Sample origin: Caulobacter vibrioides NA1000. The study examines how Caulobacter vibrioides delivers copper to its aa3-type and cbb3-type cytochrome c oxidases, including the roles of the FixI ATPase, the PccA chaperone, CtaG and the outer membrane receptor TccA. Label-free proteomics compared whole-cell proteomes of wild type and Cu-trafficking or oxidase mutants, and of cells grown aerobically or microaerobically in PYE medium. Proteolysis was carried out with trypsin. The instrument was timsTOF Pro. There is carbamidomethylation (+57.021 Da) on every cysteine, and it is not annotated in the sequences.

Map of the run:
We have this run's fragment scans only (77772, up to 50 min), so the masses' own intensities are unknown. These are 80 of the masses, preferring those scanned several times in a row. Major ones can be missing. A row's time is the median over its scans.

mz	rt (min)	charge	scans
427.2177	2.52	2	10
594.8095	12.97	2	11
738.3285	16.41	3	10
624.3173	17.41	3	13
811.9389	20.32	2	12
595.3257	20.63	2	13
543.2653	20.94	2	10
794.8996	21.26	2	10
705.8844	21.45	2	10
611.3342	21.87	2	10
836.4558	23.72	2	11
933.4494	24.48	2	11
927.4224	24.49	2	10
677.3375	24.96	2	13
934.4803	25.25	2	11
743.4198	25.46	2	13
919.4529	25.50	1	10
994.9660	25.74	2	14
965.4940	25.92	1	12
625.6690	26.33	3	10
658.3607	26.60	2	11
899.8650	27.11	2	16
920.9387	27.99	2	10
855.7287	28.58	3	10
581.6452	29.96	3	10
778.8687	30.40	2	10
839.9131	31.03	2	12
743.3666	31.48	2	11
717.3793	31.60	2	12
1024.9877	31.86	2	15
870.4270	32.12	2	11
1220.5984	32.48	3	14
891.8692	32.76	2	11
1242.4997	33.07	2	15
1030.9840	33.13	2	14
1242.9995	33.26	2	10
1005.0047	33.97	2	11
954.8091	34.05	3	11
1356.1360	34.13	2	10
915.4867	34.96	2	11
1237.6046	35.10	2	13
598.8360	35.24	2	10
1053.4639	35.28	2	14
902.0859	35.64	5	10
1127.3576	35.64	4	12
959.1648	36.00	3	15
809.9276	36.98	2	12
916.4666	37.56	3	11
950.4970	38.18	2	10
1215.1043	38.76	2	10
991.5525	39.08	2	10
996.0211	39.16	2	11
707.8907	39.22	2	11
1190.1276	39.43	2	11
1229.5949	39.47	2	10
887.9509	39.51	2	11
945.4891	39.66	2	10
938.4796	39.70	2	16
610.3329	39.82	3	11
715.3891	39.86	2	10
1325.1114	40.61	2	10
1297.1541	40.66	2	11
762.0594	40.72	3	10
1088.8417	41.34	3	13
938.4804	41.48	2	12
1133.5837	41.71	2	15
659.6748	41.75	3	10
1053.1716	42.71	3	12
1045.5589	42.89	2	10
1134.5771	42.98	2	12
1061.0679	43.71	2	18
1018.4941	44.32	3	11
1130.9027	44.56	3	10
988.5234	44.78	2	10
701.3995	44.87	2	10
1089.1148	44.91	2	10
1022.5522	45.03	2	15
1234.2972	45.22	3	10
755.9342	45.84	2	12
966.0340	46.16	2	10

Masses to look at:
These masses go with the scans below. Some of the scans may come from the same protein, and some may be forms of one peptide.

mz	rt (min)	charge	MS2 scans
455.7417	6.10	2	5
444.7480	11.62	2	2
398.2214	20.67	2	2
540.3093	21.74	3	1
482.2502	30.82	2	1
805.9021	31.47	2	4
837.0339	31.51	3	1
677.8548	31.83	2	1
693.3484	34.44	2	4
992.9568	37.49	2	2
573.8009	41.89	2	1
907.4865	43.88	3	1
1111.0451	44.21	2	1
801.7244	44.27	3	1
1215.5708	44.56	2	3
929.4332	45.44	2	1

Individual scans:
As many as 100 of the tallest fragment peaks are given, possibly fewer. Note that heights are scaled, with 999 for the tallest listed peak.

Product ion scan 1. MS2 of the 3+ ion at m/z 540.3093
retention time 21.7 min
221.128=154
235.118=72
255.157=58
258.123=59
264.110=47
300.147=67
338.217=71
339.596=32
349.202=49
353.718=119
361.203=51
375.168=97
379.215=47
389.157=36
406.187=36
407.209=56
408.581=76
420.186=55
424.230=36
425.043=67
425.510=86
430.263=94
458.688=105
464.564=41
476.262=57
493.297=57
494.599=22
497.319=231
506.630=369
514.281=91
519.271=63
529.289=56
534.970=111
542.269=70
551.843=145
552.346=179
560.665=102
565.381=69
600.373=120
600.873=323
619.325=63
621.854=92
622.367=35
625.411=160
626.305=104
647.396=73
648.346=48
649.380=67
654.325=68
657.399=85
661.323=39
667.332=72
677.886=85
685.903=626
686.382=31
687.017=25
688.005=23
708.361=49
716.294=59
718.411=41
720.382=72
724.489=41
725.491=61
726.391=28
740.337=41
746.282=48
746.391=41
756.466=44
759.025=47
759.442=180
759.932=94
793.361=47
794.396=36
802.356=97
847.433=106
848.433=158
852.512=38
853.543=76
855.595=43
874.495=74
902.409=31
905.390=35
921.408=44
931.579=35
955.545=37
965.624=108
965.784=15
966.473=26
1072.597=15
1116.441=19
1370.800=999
Leading candidate: TFGNPHIQVKPRPK (secure)
Protein: DUF3126 domain-containing protein (CCNA_02732, A0A0H3C9V5)
Fragment annotation:
* 221.13 = a2
* 420.19 = b4
* 476.26 = internal PHIQ
* 497.32 = y4
* 506.63 = y13+++
* 551.84 = y9++
* 552.35 = y9++ iso1
* 600.37 = y10++
* 625.41 = y5
* 657.40 = y11++
* 685.90 = y12++
* 724.49 = y6
* 759.44 = y13++
* 965.62 = y8
* 1370.80 = y12

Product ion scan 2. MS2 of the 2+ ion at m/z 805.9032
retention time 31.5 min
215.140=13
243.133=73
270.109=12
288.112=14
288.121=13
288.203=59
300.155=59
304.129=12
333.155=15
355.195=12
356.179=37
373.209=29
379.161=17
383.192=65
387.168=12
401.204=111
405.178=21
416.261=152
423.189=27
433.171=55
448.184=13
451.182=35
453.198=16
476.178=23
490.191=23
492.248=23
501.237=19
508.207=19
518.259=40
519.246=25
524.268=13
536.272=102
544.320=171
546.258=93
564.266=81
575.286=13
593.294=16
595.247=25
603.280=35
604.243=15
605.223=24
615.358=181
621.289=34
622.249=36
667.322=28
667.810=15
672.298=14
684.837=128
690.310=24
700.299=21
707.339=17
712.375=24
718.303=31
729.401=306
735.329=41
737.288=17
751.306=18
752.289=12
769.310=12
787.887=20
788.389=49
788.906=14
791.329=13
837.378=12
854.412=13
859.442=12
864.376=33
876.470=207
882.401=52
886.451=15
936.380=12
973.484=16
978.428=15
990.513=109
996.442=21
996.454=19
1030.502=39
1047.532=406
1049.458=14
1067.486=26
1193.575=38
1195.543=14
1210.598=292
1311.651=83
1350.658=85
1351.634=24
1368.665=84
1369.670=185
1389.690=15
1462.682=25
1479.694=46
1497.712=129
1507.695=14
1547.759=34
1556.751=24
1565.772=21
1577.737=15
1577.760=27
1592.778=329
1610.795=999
Leading candidate: IEGTYGNFNAQQLR (secure)
Protein: TonB-dependent receptor (CCNA_01042, A0A0H3C705)
Fragment annotation:
* 215.14 = a2
* 243.13 = b2
* 270.11 = internal EGT-H2O
* 288.12 = internal EGT
* 288.20 = y2
* 300.16 = b3
* 333.16 = internal FNA
* 373.21 = a4
* 379.16 = internal GTYG
* 383.19 = b4-H2O
* 401.20 = b4
* 416.26 = y3
* 451.18 = internal EGTY
* 524.27 = y9++
* 536.27 = a5
* 544.32 = y4
* 546.26 = b5-H2O
* 564.27 = b5
* 593.29 = a6
* 603.28 = b6-H2O
* 615.36 = y5
* 621.29 = b6
* 684.84 = y12++
* 707.34 = a7
* 712.38 = y6-NH3
* 718.30 = b7-NH3
* 729.40 = y6
* 735.33 = b7
* 859.44 = y7-NH3
* 876.47 = y7
* 882.40 = b8
* 973.48 = y8-NH3
* 978.43 = b9-H2O
* 990.51 = y8
* 996.44 = b9
* 1030.50 = y9-NH3
* 1047.53 = y9
* 1067.49 = b10
* 1193.58 = y10-NH3
* 1195.54 = b11
* 1210.60 = y10
* 1311.65 = y11
* 1350.66 = y12-H2O
* 1351.63 = y12-NH3
* 1368.67 = y12
* 1479.69 = y13-H2O
* 1497.71 = y13
* 1610.80 = parent

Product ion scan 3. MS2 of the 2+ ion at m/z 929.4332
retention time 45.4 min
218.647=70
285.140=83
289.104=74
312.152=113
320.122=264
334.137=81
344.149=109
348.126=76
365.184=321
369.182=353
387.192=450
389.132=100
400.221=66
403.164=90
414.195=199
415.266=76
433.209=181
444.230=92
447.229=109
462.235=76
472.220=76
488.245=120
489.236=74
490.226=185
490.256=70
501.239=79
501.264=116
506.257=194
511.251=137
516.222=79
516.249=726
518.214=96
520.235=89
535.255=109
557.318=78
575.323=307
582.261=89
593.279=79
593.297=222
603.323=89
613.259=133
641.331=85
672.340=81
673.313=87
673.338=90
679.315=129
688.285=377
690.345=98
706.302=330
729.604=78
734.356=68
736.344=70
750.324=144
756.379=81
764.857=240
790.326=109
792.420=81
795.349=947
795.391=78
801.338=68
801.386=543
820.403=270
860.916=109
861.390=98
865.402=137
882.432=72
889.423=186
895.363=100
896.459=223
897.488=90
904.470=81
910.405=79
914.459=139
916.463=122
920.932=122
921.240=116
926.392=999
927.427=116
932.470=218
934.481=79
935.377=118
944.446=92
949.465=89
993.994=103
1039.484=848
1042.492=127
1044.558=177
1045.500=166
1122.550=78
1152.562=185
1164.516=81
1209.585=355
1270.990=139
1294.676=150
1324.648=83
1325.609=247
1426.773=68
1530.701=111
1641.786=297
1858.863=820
Leading candidate: ESIGFDGLLMSDDLSMK (secure)
Protein: beta-N-acetylhexosaminidase (CCNA_02085, A0A0H3C9G9)
Fragment annotation:
* 312.15 = b3-H2O
* 320.12 = internal GFD
* 365.18 = y3
* 369.18 = b4-H2O
* 387.19 = b4
* 433.21 = internal IGFD
* 516.25 = b5-H2O
* 520.24 = y9++
* 593.30 = y5
* 688.29 = b7-H2O
* 706.30 = b7
* 736.34 = y13++
* 764.86 = y14++
* 795.35 = y7
* 801.39 = b8-H2O
* 904.47 = a9
* 914.46 = b9-H2O
* 920.93 = parent-NH3++
* 926.39 = y8
* 932.47 = b9
* 1039.48 = y9
* 1045.50 = b10-H2O
* 1152.56 = y10
* 1209.59 = y11
* 1641.79 = y15

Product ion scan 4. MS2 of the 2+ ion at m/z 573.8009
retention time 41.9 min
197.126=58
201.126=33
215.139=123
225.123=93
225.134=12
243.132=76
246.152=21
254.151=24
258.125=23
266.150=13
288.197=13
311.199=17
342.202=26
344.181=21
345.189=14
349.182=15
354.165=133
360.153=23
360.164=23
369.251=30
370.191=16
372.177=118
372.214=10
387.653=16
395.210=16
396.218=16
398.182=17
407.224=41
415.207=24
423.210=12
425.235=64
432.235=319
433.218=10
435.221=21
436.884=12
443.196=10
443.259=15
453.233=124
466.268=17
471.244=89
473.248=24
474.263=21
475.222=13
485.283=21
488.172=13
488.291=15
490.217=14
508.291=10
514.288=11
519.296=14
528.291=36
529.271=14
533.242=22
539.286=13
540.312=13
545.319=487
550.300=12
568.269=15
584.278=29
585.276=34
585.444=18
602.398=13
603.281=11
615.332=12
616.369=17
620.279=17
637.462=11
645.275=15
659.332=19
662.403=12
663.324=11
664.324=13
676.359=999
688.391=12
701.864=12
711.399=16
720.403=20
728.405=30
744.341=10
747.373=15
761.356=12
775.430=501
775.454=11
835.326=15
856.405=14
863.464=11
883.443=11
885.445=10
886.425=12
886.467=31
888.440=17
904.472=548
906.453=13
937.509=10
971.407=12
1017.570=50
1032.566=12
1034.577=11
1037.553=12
Leading candidate: ELEVMLWAR (secure)
Protein: TonB-dependent receptor (CCNA_01042, A0A0H3C705)
Fragment annotation:
* 215.14 = a2
* 225.12 = b2-H2O
* 243.13 = b2
* 258.13 = internal WA
* 342.20 = internal LEV
* 344.18 = a3
* 354.17 = b3-H2O
* 372.18 = b3
* 415.21 = y3-NH3
* 432.24 = y3
* 453.23 = b4-H2O
* 471.24 = b4
* 528.29 = y4-NH3
* 545.32 = y4
* 584.28 = b5-H2O
* 659.33 = y5-NH3
* 676.36 = y5
* 775.43 = y6
* 883.44 = b7-H2O
* 886.47 = y7-H2O
* 904.47 = y7

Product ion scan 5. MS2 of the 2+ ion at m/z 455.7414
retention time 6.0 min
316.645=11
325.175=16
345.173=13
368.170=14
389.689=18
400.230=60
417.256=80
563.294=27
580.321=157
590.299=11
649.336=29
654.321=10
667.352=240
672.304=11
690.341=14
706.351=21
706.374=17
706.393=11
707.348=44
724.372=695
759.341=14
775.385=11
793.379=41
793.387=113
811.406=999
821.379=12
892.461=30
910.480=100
Leading candidate: VSGSYNKR (secure)
Protein: TonB-dependent receptor (CCNA_01042, A0A0H3C705)
Fragment annotation:
* 325.18 = y5-H2O++
* 400.23 = y3-NH3
* 417.26 = y3
* 563.29 = y4-NH3
* 580.32 = y4
* 649.34 = y5-H2O
* 667.35 = y5
* 707.35 = y6-NH3
* 724.37 = y6
* 811.41 = y7
* 910.48 = parent

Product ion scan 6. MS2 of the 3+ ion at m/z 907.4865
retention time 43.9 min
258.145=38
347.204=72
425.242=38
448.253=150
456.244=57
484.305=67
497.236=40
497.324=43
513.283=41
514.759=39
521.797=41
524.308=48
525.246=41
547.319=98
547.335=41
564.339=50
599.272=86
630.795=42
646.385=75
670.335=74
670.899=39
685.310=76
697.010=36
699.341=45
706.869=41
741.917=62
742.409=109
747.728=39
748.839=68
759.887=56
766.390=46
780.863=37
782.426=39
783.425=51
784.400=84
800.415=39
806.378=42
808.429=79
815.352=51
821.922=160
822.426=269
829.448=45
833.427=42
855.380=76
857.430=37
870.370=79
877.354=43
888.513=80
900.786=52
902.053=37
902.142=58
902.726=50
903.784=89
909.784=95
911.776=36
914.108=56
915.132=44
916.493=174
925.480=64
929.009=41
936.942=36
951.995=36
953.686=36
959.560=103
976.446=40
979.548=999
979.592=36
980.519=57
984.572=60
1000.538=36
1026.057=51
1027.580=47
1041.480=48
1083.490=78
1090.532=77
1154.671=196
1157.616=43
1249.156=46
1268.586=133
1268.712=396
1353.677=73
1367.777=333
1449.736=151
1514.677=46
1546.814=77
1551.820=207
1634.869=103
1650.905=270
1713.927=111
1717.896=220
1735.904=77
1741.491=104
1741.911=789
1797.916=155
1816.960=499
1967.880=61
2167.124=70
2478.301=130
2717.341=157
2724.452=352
Leading candidate: LIAHDLHALGINVDCVPVLDVPDPK (probable)
Protein: beta-N-acetylhexosaminidase (CCNA_02085, A0A0H3C9G9)
Fragment annotation:
* 425.24 = internal PVLD
* 456.24 = y4
* 524.31 = internal PVLDV
* 670.34 = y6
* 741.92 = b14++
* 766.39 = y7-NH3
* 782.43 = b7-H2O
* 783.43 = y7
* 821.92 = b15++
* 822.43 = b15++ iso1
* 916.49 = y17-H2O++
* 925.48 = y17++
* 952.00 = y18-H2O++
* 979.55 = y9
* 984.57 = b9
* 1026.06 = b19++
* 1154.67 = b11
* 1268.71 = b12
* 1353.68 = y12
* 1367.78 = b13
* 1741.91 = b16

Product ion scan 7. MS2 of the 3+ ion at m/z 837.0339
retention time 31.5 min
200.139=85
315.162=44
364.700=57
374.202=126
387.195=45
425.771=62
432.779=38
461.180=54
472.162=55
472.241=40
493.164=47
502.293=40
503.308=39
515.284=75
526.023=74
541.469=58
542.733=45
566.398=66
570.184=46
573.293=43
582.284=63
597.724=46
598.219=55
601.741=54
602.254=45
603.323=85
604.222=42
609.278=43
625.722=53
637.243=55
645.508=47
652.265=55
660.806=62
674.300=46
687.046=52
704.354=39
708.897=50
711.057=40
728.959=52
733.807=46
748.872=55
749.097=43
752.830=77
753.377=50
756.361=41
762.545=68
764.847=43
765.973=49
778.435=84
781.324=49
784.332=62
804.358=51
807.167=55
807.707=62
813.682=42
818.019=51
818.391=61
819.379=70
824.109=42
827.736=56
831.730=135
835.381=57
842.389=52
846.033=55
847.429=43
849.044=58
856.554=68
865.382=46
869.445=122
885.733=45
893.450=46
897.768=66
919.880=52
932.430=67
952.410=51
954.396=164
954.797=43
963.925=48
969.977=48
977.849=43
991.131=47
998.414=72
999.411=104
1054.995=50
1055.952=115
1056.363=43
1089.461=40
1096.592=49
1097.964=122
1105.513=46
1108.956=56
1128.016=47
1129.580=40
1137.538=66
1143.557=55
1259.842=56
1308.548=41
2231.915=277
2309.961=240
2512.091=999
Leading candidate: AKDSLSAGCDVVLHCN(+0.98)GDMAEMK (favoured)
Protein: beta-N-acetylhexosaminidase (CCNA_02085, A0A0H3C9G9), if the peptide is right
Fragment annotation:
* 200.14 = b2
* 315.16 = b3
* 515.28 = b5
* 609.28 = y5
* 752.83 = y13++
* 781.32 = y7
* 954.40 = y17++
* 1056.36 = y9
* 1089.46 = y20-NH3++
* 1097.96 = y20++
* 2231.92 = b21
* 2309.96 = y21

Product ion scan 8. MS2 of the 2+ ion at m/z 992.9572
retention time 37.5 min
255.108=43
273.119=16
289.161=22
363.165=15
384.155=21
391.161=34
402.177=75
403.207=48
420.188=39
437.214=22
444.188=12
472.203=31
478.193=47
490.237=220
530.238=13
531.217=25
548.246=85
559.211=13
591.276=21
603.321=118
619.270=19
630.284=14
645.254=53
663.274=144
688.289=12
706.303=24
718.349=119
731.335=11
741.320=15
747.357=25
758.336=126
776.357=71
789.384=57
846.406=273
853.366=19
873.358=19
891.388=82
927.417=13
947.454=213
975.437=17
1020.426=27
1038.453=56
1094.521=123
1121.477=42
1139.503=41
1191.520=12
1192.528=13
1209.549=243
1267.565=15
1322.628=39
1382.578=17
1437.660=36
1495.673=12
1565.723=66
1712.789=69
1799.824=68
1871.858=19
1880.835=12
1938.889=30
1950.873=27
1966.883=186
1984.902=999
Leading candidate: NASFQDIDFTGADISNNR (secure)
Protein: TonB-dependent receptor (CCNA_01042, A0A0H3C705)
Fragment annotation:
* 255.11 = b3-H2O
* 273.12 = b3
* 289.16 = y2
* 363.17 = internal SFQ
* 391.16 = internal FQD
* 402.18 = b4-H2O
* 403.21 = y3
* 420.19 = b4
* 472.20 = internal QDID
* 478.19 = internal SFQD
* 490.24 = y4
* 530.24 = b5-H2O
* 531.22 = b5-NH3
* 548.25 = b5
* 603.32 = y5
* 663.27 = b6
* 718.35 = y6
* 776.36 = b7
* 789.38 = y7
* 846.41 = y8
* 891.39 = b8
* 927.42 = y17-NH3++
* 947.45 = y9
* 1038.45 = b9
* 1094.52 = y10
* 1139.50 = b10
* 1192.53 = y11-NH3
* 1209.55 = y11
* 1267.57 = b12
* 1322.63 = y12
* 1382.58 = b13
* 1437.66 = y13
* 1495.67 = b14
* 1565.72 = y14
* 1712.79 = y15
* 1799.82 = y16
* 1984.90 = parent

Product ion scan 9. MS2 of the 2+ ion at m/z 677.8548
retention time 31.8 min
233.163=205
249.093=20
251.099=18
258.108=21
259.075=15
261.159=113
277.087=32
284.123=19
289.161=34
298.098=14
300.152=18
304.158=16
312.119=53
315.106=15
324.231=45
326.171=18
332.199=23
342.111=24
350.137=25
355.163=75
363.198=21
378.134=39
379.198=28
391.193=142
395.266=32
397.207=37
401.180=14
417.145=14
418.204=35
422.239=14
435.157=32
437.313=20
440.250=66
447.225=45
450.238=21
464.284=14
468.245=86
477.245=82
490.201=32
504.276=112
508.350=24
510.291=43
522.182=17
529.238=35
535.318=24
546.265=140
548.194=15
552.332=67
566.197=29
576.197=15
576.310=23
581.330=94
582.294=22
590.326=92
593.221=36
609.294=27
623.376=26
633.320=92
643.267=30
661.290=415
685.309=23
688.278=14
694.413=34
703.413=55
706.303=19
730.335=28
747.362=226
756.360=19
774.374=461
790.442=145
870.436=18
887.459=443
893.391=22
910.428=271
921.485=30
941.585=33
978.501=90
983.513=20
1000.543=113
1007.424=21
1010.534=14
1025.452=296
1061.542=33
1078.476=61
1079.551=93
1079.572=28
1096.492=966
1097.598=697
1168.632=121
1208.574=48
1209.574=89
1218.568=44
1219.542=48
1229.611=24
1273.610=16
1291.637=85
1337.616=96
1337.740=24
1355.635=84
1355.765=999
Leading candidate: ADAPILIDQEGGR (secure)
Protein: beta-N-acetylhexosaminidase (CCNA_02085, A0A0H3C9G9)
Fragment annotation:
* 258.11 = b3
* 284.12 = internal DAP
* 289.16 = y3
* 324.23 = internal PIL
* 355.16 = b4
* 395.27 = internal APIL
* 397.21 = internal DAPI
* 401.18 = y4-NH3
* 418.20 = y4
* 437.31 = internal PILI
* 440.25 = a5
* 450.24 = b5-H2O
* 468.25 = b5
* 529.24 = y5-NH3
* 546.27 = y5
* 576.31 = y11-NH3++
* 581.33 = b6
* 661.29 = y6
* 694.41 = b7
* 756.36 = y7-H2O
* 774.37 = y7
* 870.44 = y8-NH3
* 887.46 = y8
* 983.51 = y9-NH3
* 1000.54 = y9
* 1097.60 = y10
* 1168.63 = y11
Likely also present: M(+15.99)ETGMSLLNSTR/2 at m/z 678.32, with b2 277.09, y3 363.20, b3 378.13, b4 435.16, y4 477.25, b5 566.20, y5 590.33, y6 703.41, y7 790.44, y8 921.49, y9 978.50, y10 1079.55

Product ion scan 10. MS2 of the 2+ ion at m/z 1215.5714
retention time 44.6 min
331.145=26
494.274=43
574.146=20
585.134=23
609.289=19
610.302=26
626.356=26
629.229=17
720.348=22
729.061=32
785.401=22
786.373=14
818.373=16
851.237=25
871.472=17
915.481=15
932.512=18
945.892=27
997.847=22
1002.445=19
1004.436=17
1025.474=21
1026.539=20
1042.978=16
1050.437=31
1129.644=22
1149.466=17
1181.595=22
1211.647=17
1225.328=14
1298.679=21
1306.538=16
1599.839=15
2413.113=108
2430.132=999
Leading candidate: GFGNGNGNDGIESSVGVFIDGVYR (uncertain)
Protein: TonB-dependent receptor (CCNA_01042, A0A0H3C705), if the peptide is right
Fragment annotation:
* 494.27 = y4
* 1211.65 = y11
* 1298.68 = y12
* 1306.54 = b14
* 2430.13 = parent

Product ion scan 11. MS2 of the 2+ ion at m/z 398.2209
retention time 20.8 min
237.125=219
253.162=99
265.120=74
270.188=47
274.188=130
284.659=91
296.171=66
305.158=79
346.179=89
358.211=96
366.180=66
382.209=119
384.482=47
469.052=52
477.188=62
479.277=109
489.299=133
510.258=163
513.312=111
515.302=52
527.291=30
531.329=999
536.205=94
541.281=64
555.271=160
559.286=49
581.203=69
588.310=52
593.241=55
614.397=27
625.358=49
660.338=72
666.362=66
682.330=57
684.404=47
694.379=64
Leading candidate: TYGVTVR (probable)
Protein: TonB-dependent receptor (CCNA_01042, A0A0H3C705)
Fragment annotation:
* 237.13 = a2
* 265.12 = b2
* 274.19 = y2
* 358.21 = y3-NH3
* 513.31 = y5-H2O
* 531.33 = y5
* 694.38 = y6

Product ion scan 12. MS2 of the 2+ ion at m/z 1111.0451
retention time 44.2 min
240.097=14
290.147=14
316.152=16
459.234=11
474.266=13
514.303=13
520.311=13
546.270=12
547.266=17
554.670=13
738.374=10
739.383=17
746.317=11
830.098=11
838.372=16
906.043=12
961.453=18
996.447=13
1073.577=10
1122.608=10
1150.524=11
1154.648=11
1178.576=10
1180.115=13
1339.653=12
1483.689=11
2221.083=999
Leading candidate: VLSDMPMAMTAHVVYTAIDR (probable)
Protein: beta-N-acetylhexosaminidase (CCNA_02085, A0A0H3C9G9)
Fragment annotation:
* 290.15 = y2
* 474.27 = y4
* 546.27 = b5
* 738.37 = y6
* 961.45 = y17++
* 996.45 = y18-NH3++
* 1073.58 = y9
* 1483.69 = b14
* 2221.08 = parent

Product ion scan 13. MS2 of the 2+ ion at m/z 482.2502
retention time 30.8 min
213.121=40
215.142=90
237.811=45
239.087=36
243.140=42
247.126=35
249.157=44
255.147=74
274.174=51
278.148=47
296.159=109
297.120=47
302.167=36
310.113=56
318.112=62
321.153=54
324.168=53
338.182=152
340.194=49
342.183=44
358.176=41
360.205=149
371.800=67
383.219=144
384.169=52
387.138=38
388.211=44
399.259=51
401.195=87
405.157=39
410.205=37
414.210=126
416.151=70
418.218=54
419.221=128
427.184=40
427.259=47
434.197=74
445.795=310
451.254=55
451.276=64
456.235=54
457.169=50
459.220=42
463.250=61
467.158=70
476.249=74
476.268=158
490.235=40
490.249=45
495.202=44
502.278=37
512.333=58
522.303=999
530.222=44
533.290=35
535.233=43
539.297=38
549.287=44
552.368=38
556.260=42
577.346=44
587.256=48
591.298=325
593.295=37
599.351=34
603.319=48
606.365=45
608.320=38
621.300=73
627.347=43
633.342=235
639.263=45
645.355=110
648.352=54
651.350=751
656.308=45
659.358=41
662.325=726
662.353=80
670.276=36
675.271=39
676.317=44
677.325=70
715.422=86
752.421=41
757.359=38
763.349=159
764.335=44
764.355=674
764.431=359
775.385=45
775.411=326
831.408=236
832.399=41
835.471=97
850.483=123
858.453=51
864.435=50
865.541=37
Leading candidate: STLADMVAR (uncertain)
Protein: MarR-family transcriptional regulator (CCNA_03791, A0A0H3CD78), if the peptide is right
Fragment annotation:
* 274.17 = a3
* 302.17 = b3
* 388.21 = y7++
* 476.27 = y4
* 591.30 = y5
* 662.33 = y6
* 775.41 = y7
* 858.45 = y8-H2O
Likely also present: EALEALYR/2 at m/z 482.76, with y2 338.18, y4 522.30, y5 651.35, y6 764.43, y7 835.47

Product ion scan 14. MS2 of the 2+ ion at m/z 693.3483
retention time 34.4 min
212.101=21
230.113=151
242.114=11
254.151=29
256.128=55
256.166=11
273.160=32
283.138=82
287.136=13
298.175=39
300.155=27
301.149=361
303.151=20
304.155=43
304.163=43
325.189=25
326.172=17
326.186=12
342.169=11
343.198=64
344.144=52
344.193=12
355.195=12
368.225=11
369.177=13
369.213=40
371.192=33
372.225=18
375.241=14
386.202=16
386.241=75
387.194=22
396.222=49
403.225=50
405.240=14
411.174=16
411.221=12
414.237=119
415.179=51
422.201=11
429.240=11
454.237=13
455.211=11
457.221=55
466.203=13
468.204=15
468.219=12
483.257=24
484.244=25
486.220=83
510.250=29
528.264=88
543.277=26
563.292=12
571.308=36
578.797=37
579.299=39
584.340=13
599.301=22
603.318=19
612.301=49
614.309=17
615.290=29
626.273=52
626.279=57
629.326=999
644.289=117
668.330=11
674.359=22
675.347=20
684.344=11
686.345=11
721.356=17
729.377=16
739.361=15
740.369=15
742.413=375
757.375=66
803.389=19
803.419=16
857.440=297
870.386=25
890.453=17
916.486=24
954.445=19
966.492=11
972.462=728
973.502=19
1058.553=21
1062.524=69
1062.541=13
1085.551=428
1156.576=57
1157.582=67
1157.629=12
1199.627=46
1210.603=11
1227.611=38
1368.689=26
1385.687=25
Leading candidate: SAAALDDLPEVER (secure)
Protein: TonB-dependent receptor (CCNA_01042, A0A0H3C705)
Fragment annotation:
* 212.10 = b3-H2O
* 230.11 = b3
* 256.17 = internal AAL
* 283.14 = b4-H2O
* 287.14 = y2-NH3
* 300.16 = internal ALD
* 301.15 = b4
* 304.16 = y2
* 326.17 = internal DLP
* 344.14 = internal LDD
* 371.19 = internal AALD
* 386.20 = y3-NH3
* 386.24 = a5
* 396.22 = b5-H2O
* 403.23 = y3
* 414.24 = b5
* 415.18 = internal ALDD
* 455.21 = internal DLPE
* 543.28 = y9++
* 578.80 = y10++
* 579.30 = y10++ iso1
* 612.30 = y5-NH3
* 614.31 = y11++
* 626.28 = b7-H2O
* 629.33 = y5
* 644.29 = b7
* 684.34 = parent-H2O++
* 729.38 = a8
* 739.36 = b8-H2O
* 742.41 = y6
* 757.38 = b8
* 857.44 = y7
* 954.45 = y8-H2O
* 972.46 = y8
* 1085.55 = y9
* 1156.58 = y10
* 1157.58 = y10 iso1
* 1210.60 = y11-NH3
* 1227.61 = y11
* 1385.69 = parent

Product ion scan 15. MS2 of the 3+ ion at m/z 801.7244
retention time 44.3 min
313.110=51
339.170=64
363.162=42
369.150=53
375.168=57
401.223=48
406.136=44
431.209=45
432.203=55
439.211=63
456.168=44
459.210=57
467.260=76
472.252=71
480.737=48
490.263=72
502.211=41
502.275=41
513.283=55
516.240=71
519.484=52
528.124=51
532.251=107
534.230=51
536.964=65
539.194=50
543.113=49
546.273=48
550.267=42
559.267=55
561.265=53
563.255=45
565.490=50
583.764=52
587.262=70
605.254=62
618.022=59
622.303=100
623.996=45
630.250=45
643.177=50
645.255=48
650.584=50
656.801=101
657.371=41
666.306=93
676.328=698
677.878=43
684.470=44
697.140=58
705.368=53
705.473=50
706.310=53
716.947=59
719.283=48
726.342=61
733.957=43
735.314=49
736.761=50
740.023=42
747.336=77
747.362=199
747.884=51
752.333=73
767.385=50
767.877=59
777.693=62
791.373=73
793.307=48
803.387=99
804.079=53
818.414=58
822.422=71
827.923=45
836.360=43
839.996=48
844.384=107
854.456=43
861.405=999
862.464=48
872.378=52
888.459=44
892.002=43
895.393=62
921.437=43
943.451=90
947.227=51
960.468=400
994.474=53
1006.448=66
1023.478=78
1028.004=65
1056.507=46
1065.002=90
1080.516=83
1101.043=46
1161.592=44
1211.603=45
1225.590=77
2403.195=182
Leading candidate: GFQSNAFTGLGYSLVNAGEESVR (probable)
Protein: TonB-dependent receptor (CCNA_01042, A0A0H3C705)
Fragment annotation:
* 431.21 = y8++
* 472.25 = y4-H2O
* 480.74 = y9++
* 490.26 = y4
* 534.23 = b5
* 587.26 = b6-H2O
* 676.33 = y6
* 735.31 = b7-NH3
* 747.36 = y7
* 752.33 = b7
* 767.39 = y15-NH3++
* 836.36 = b8-NH3
* 844.38 = y8-NH3
* 861.41 = y8
* 943.45 = y9-NH3
* 960.47 = y9
* 1006.45 = b10-NH3
* 1023.48 = b10
* 1080.52 = b11

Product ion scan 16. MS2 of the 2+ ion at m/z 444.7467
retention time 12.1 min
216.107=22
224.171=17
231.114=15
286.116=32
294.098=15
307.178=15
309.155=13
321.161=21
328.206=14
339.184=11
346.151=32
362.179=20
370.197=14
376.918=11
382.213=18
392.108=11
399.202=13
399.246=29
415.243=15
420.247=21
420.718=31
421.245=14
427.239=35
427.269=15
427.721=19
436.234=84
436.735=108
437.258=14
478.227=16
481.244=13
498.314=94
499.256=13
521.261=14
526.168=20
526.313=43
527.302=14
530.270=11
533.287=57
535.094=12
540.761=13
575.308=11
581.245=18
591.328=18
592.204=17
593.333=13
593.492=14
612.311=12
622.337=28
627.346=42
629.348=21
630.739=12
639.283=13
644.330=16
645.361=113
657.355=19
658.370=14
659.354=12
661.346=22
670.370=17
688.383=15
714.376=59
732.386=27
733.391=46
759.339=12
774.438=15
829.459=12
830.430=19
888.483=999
Leading candidate: RAQAVMGR (secure)
Protein: beta-N-acetylhexosaminidase (CCNA_02085, A0A0H3C9G9)
Fragment annotation:
* 328.21 = a3
* 339.18 = b3-NH3
* 346.15 = y3-NH3
* 399.25 = a4
* 427.24 = b4
* 436.23 = parent-NH3++
* 498.31 = a5
* 526.31 = b5
* 533.29 = y5
* 644.33 = y6-NH3
* 657.36 = b6
* 661.35 = y6
* 714.38 = b7
* 732.39 = y7
* 888.48 = parent

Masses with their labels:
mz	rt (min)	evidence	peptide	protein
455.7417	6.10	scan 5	VSGSYNKR	TonB-dependent receptor (A0A0H3C705)
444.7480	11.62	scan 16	RAQAVMGR	beta-N-acetylhexosaminidase (A0A0H3C9G9)
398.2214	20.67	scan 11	TYGVTVR	TonB-dependent receptor (A0A0H3C705)
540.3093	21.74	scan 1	TFGNPHIQVKPRPK	DUF3126 domain-containing protein (A0A0H3C9V5)
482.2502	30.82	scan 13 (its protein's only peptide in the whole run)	STLADMVAR (only a guess)	MarR-family transcriptional regulator (A0A0H3CD78), if the peptide is right (rests on one peptide)
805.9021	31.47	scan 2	IEGTYGNFNAQQLR	TonB-dependent receptor (A0A0H3C705)
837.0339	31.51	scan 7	AKDSLSAGCDVVLHCN(+0.98)GDMAEMK (uncertain)	beta-N-acetylhexosaminidase (A0A0H3C9G9), if the peptide is right
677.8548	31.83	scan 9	ADAPILIDQEGGR	beta-N-acetylhexosaminidase (A0A0H3C9G9)
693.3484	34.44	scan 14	SAAALDDLPEVER	TonB-dependent receptor (A0A0H3C705)
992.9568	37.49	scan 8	NASFQDIDFTGADISNNR	TonB-dependent receptor (A0A0H3C705)
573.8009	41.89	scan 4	ELEVMLWAR	TonB-dependent receptor (A0A0H3C705)
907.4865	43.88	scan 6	LIAHDLHALGINVDCVPVLDVPDPK	beta-N-acetylhexosaminidase (A0A0H3C9G9)
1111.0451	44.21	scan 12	VLSDMPMAMTAHVVYTAIDR	beta-N-acetylhexosaminidase (A0A0H3C9G9)
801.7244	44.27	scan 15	GFQSNAFTGLGYSLVNAGEESVR	TonB-dependent receptor (A0A0H3C705)
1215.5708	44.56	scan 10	GFGNGNGNDGIESSVGVFIDGVYR (uncertain)	TonB-dependent receptor (A0A0H3C705), if the peptide is right
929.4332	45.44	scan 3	ESIGFDGLLMSDDLSMK	beta-N-acetylhexosaminidase (A0A0H3C9G9)

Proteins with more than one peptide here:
- Scans 2, 4, 5, 8, 11, 14 and 15: 7 peptides of TonB-dependent receptor (CCNA_01042, A0A0H3C705). These scans cover residues 122-134, 170-183, 198-205, 326-343, 634-656, 784-792 and 822-828 of its 831 residues. Scan 10 may belong here too.
- Scans 3, 6, 9, 12 and 16: 5 peptides of beta-N-acetylhexosaminidase (CCNA_02085, A0A0H3C9G9). These scans cover residues 63-75, 114-138, 212-231, 248-264 and 312-319 of its 345 residues. Scan 7 may belong here too.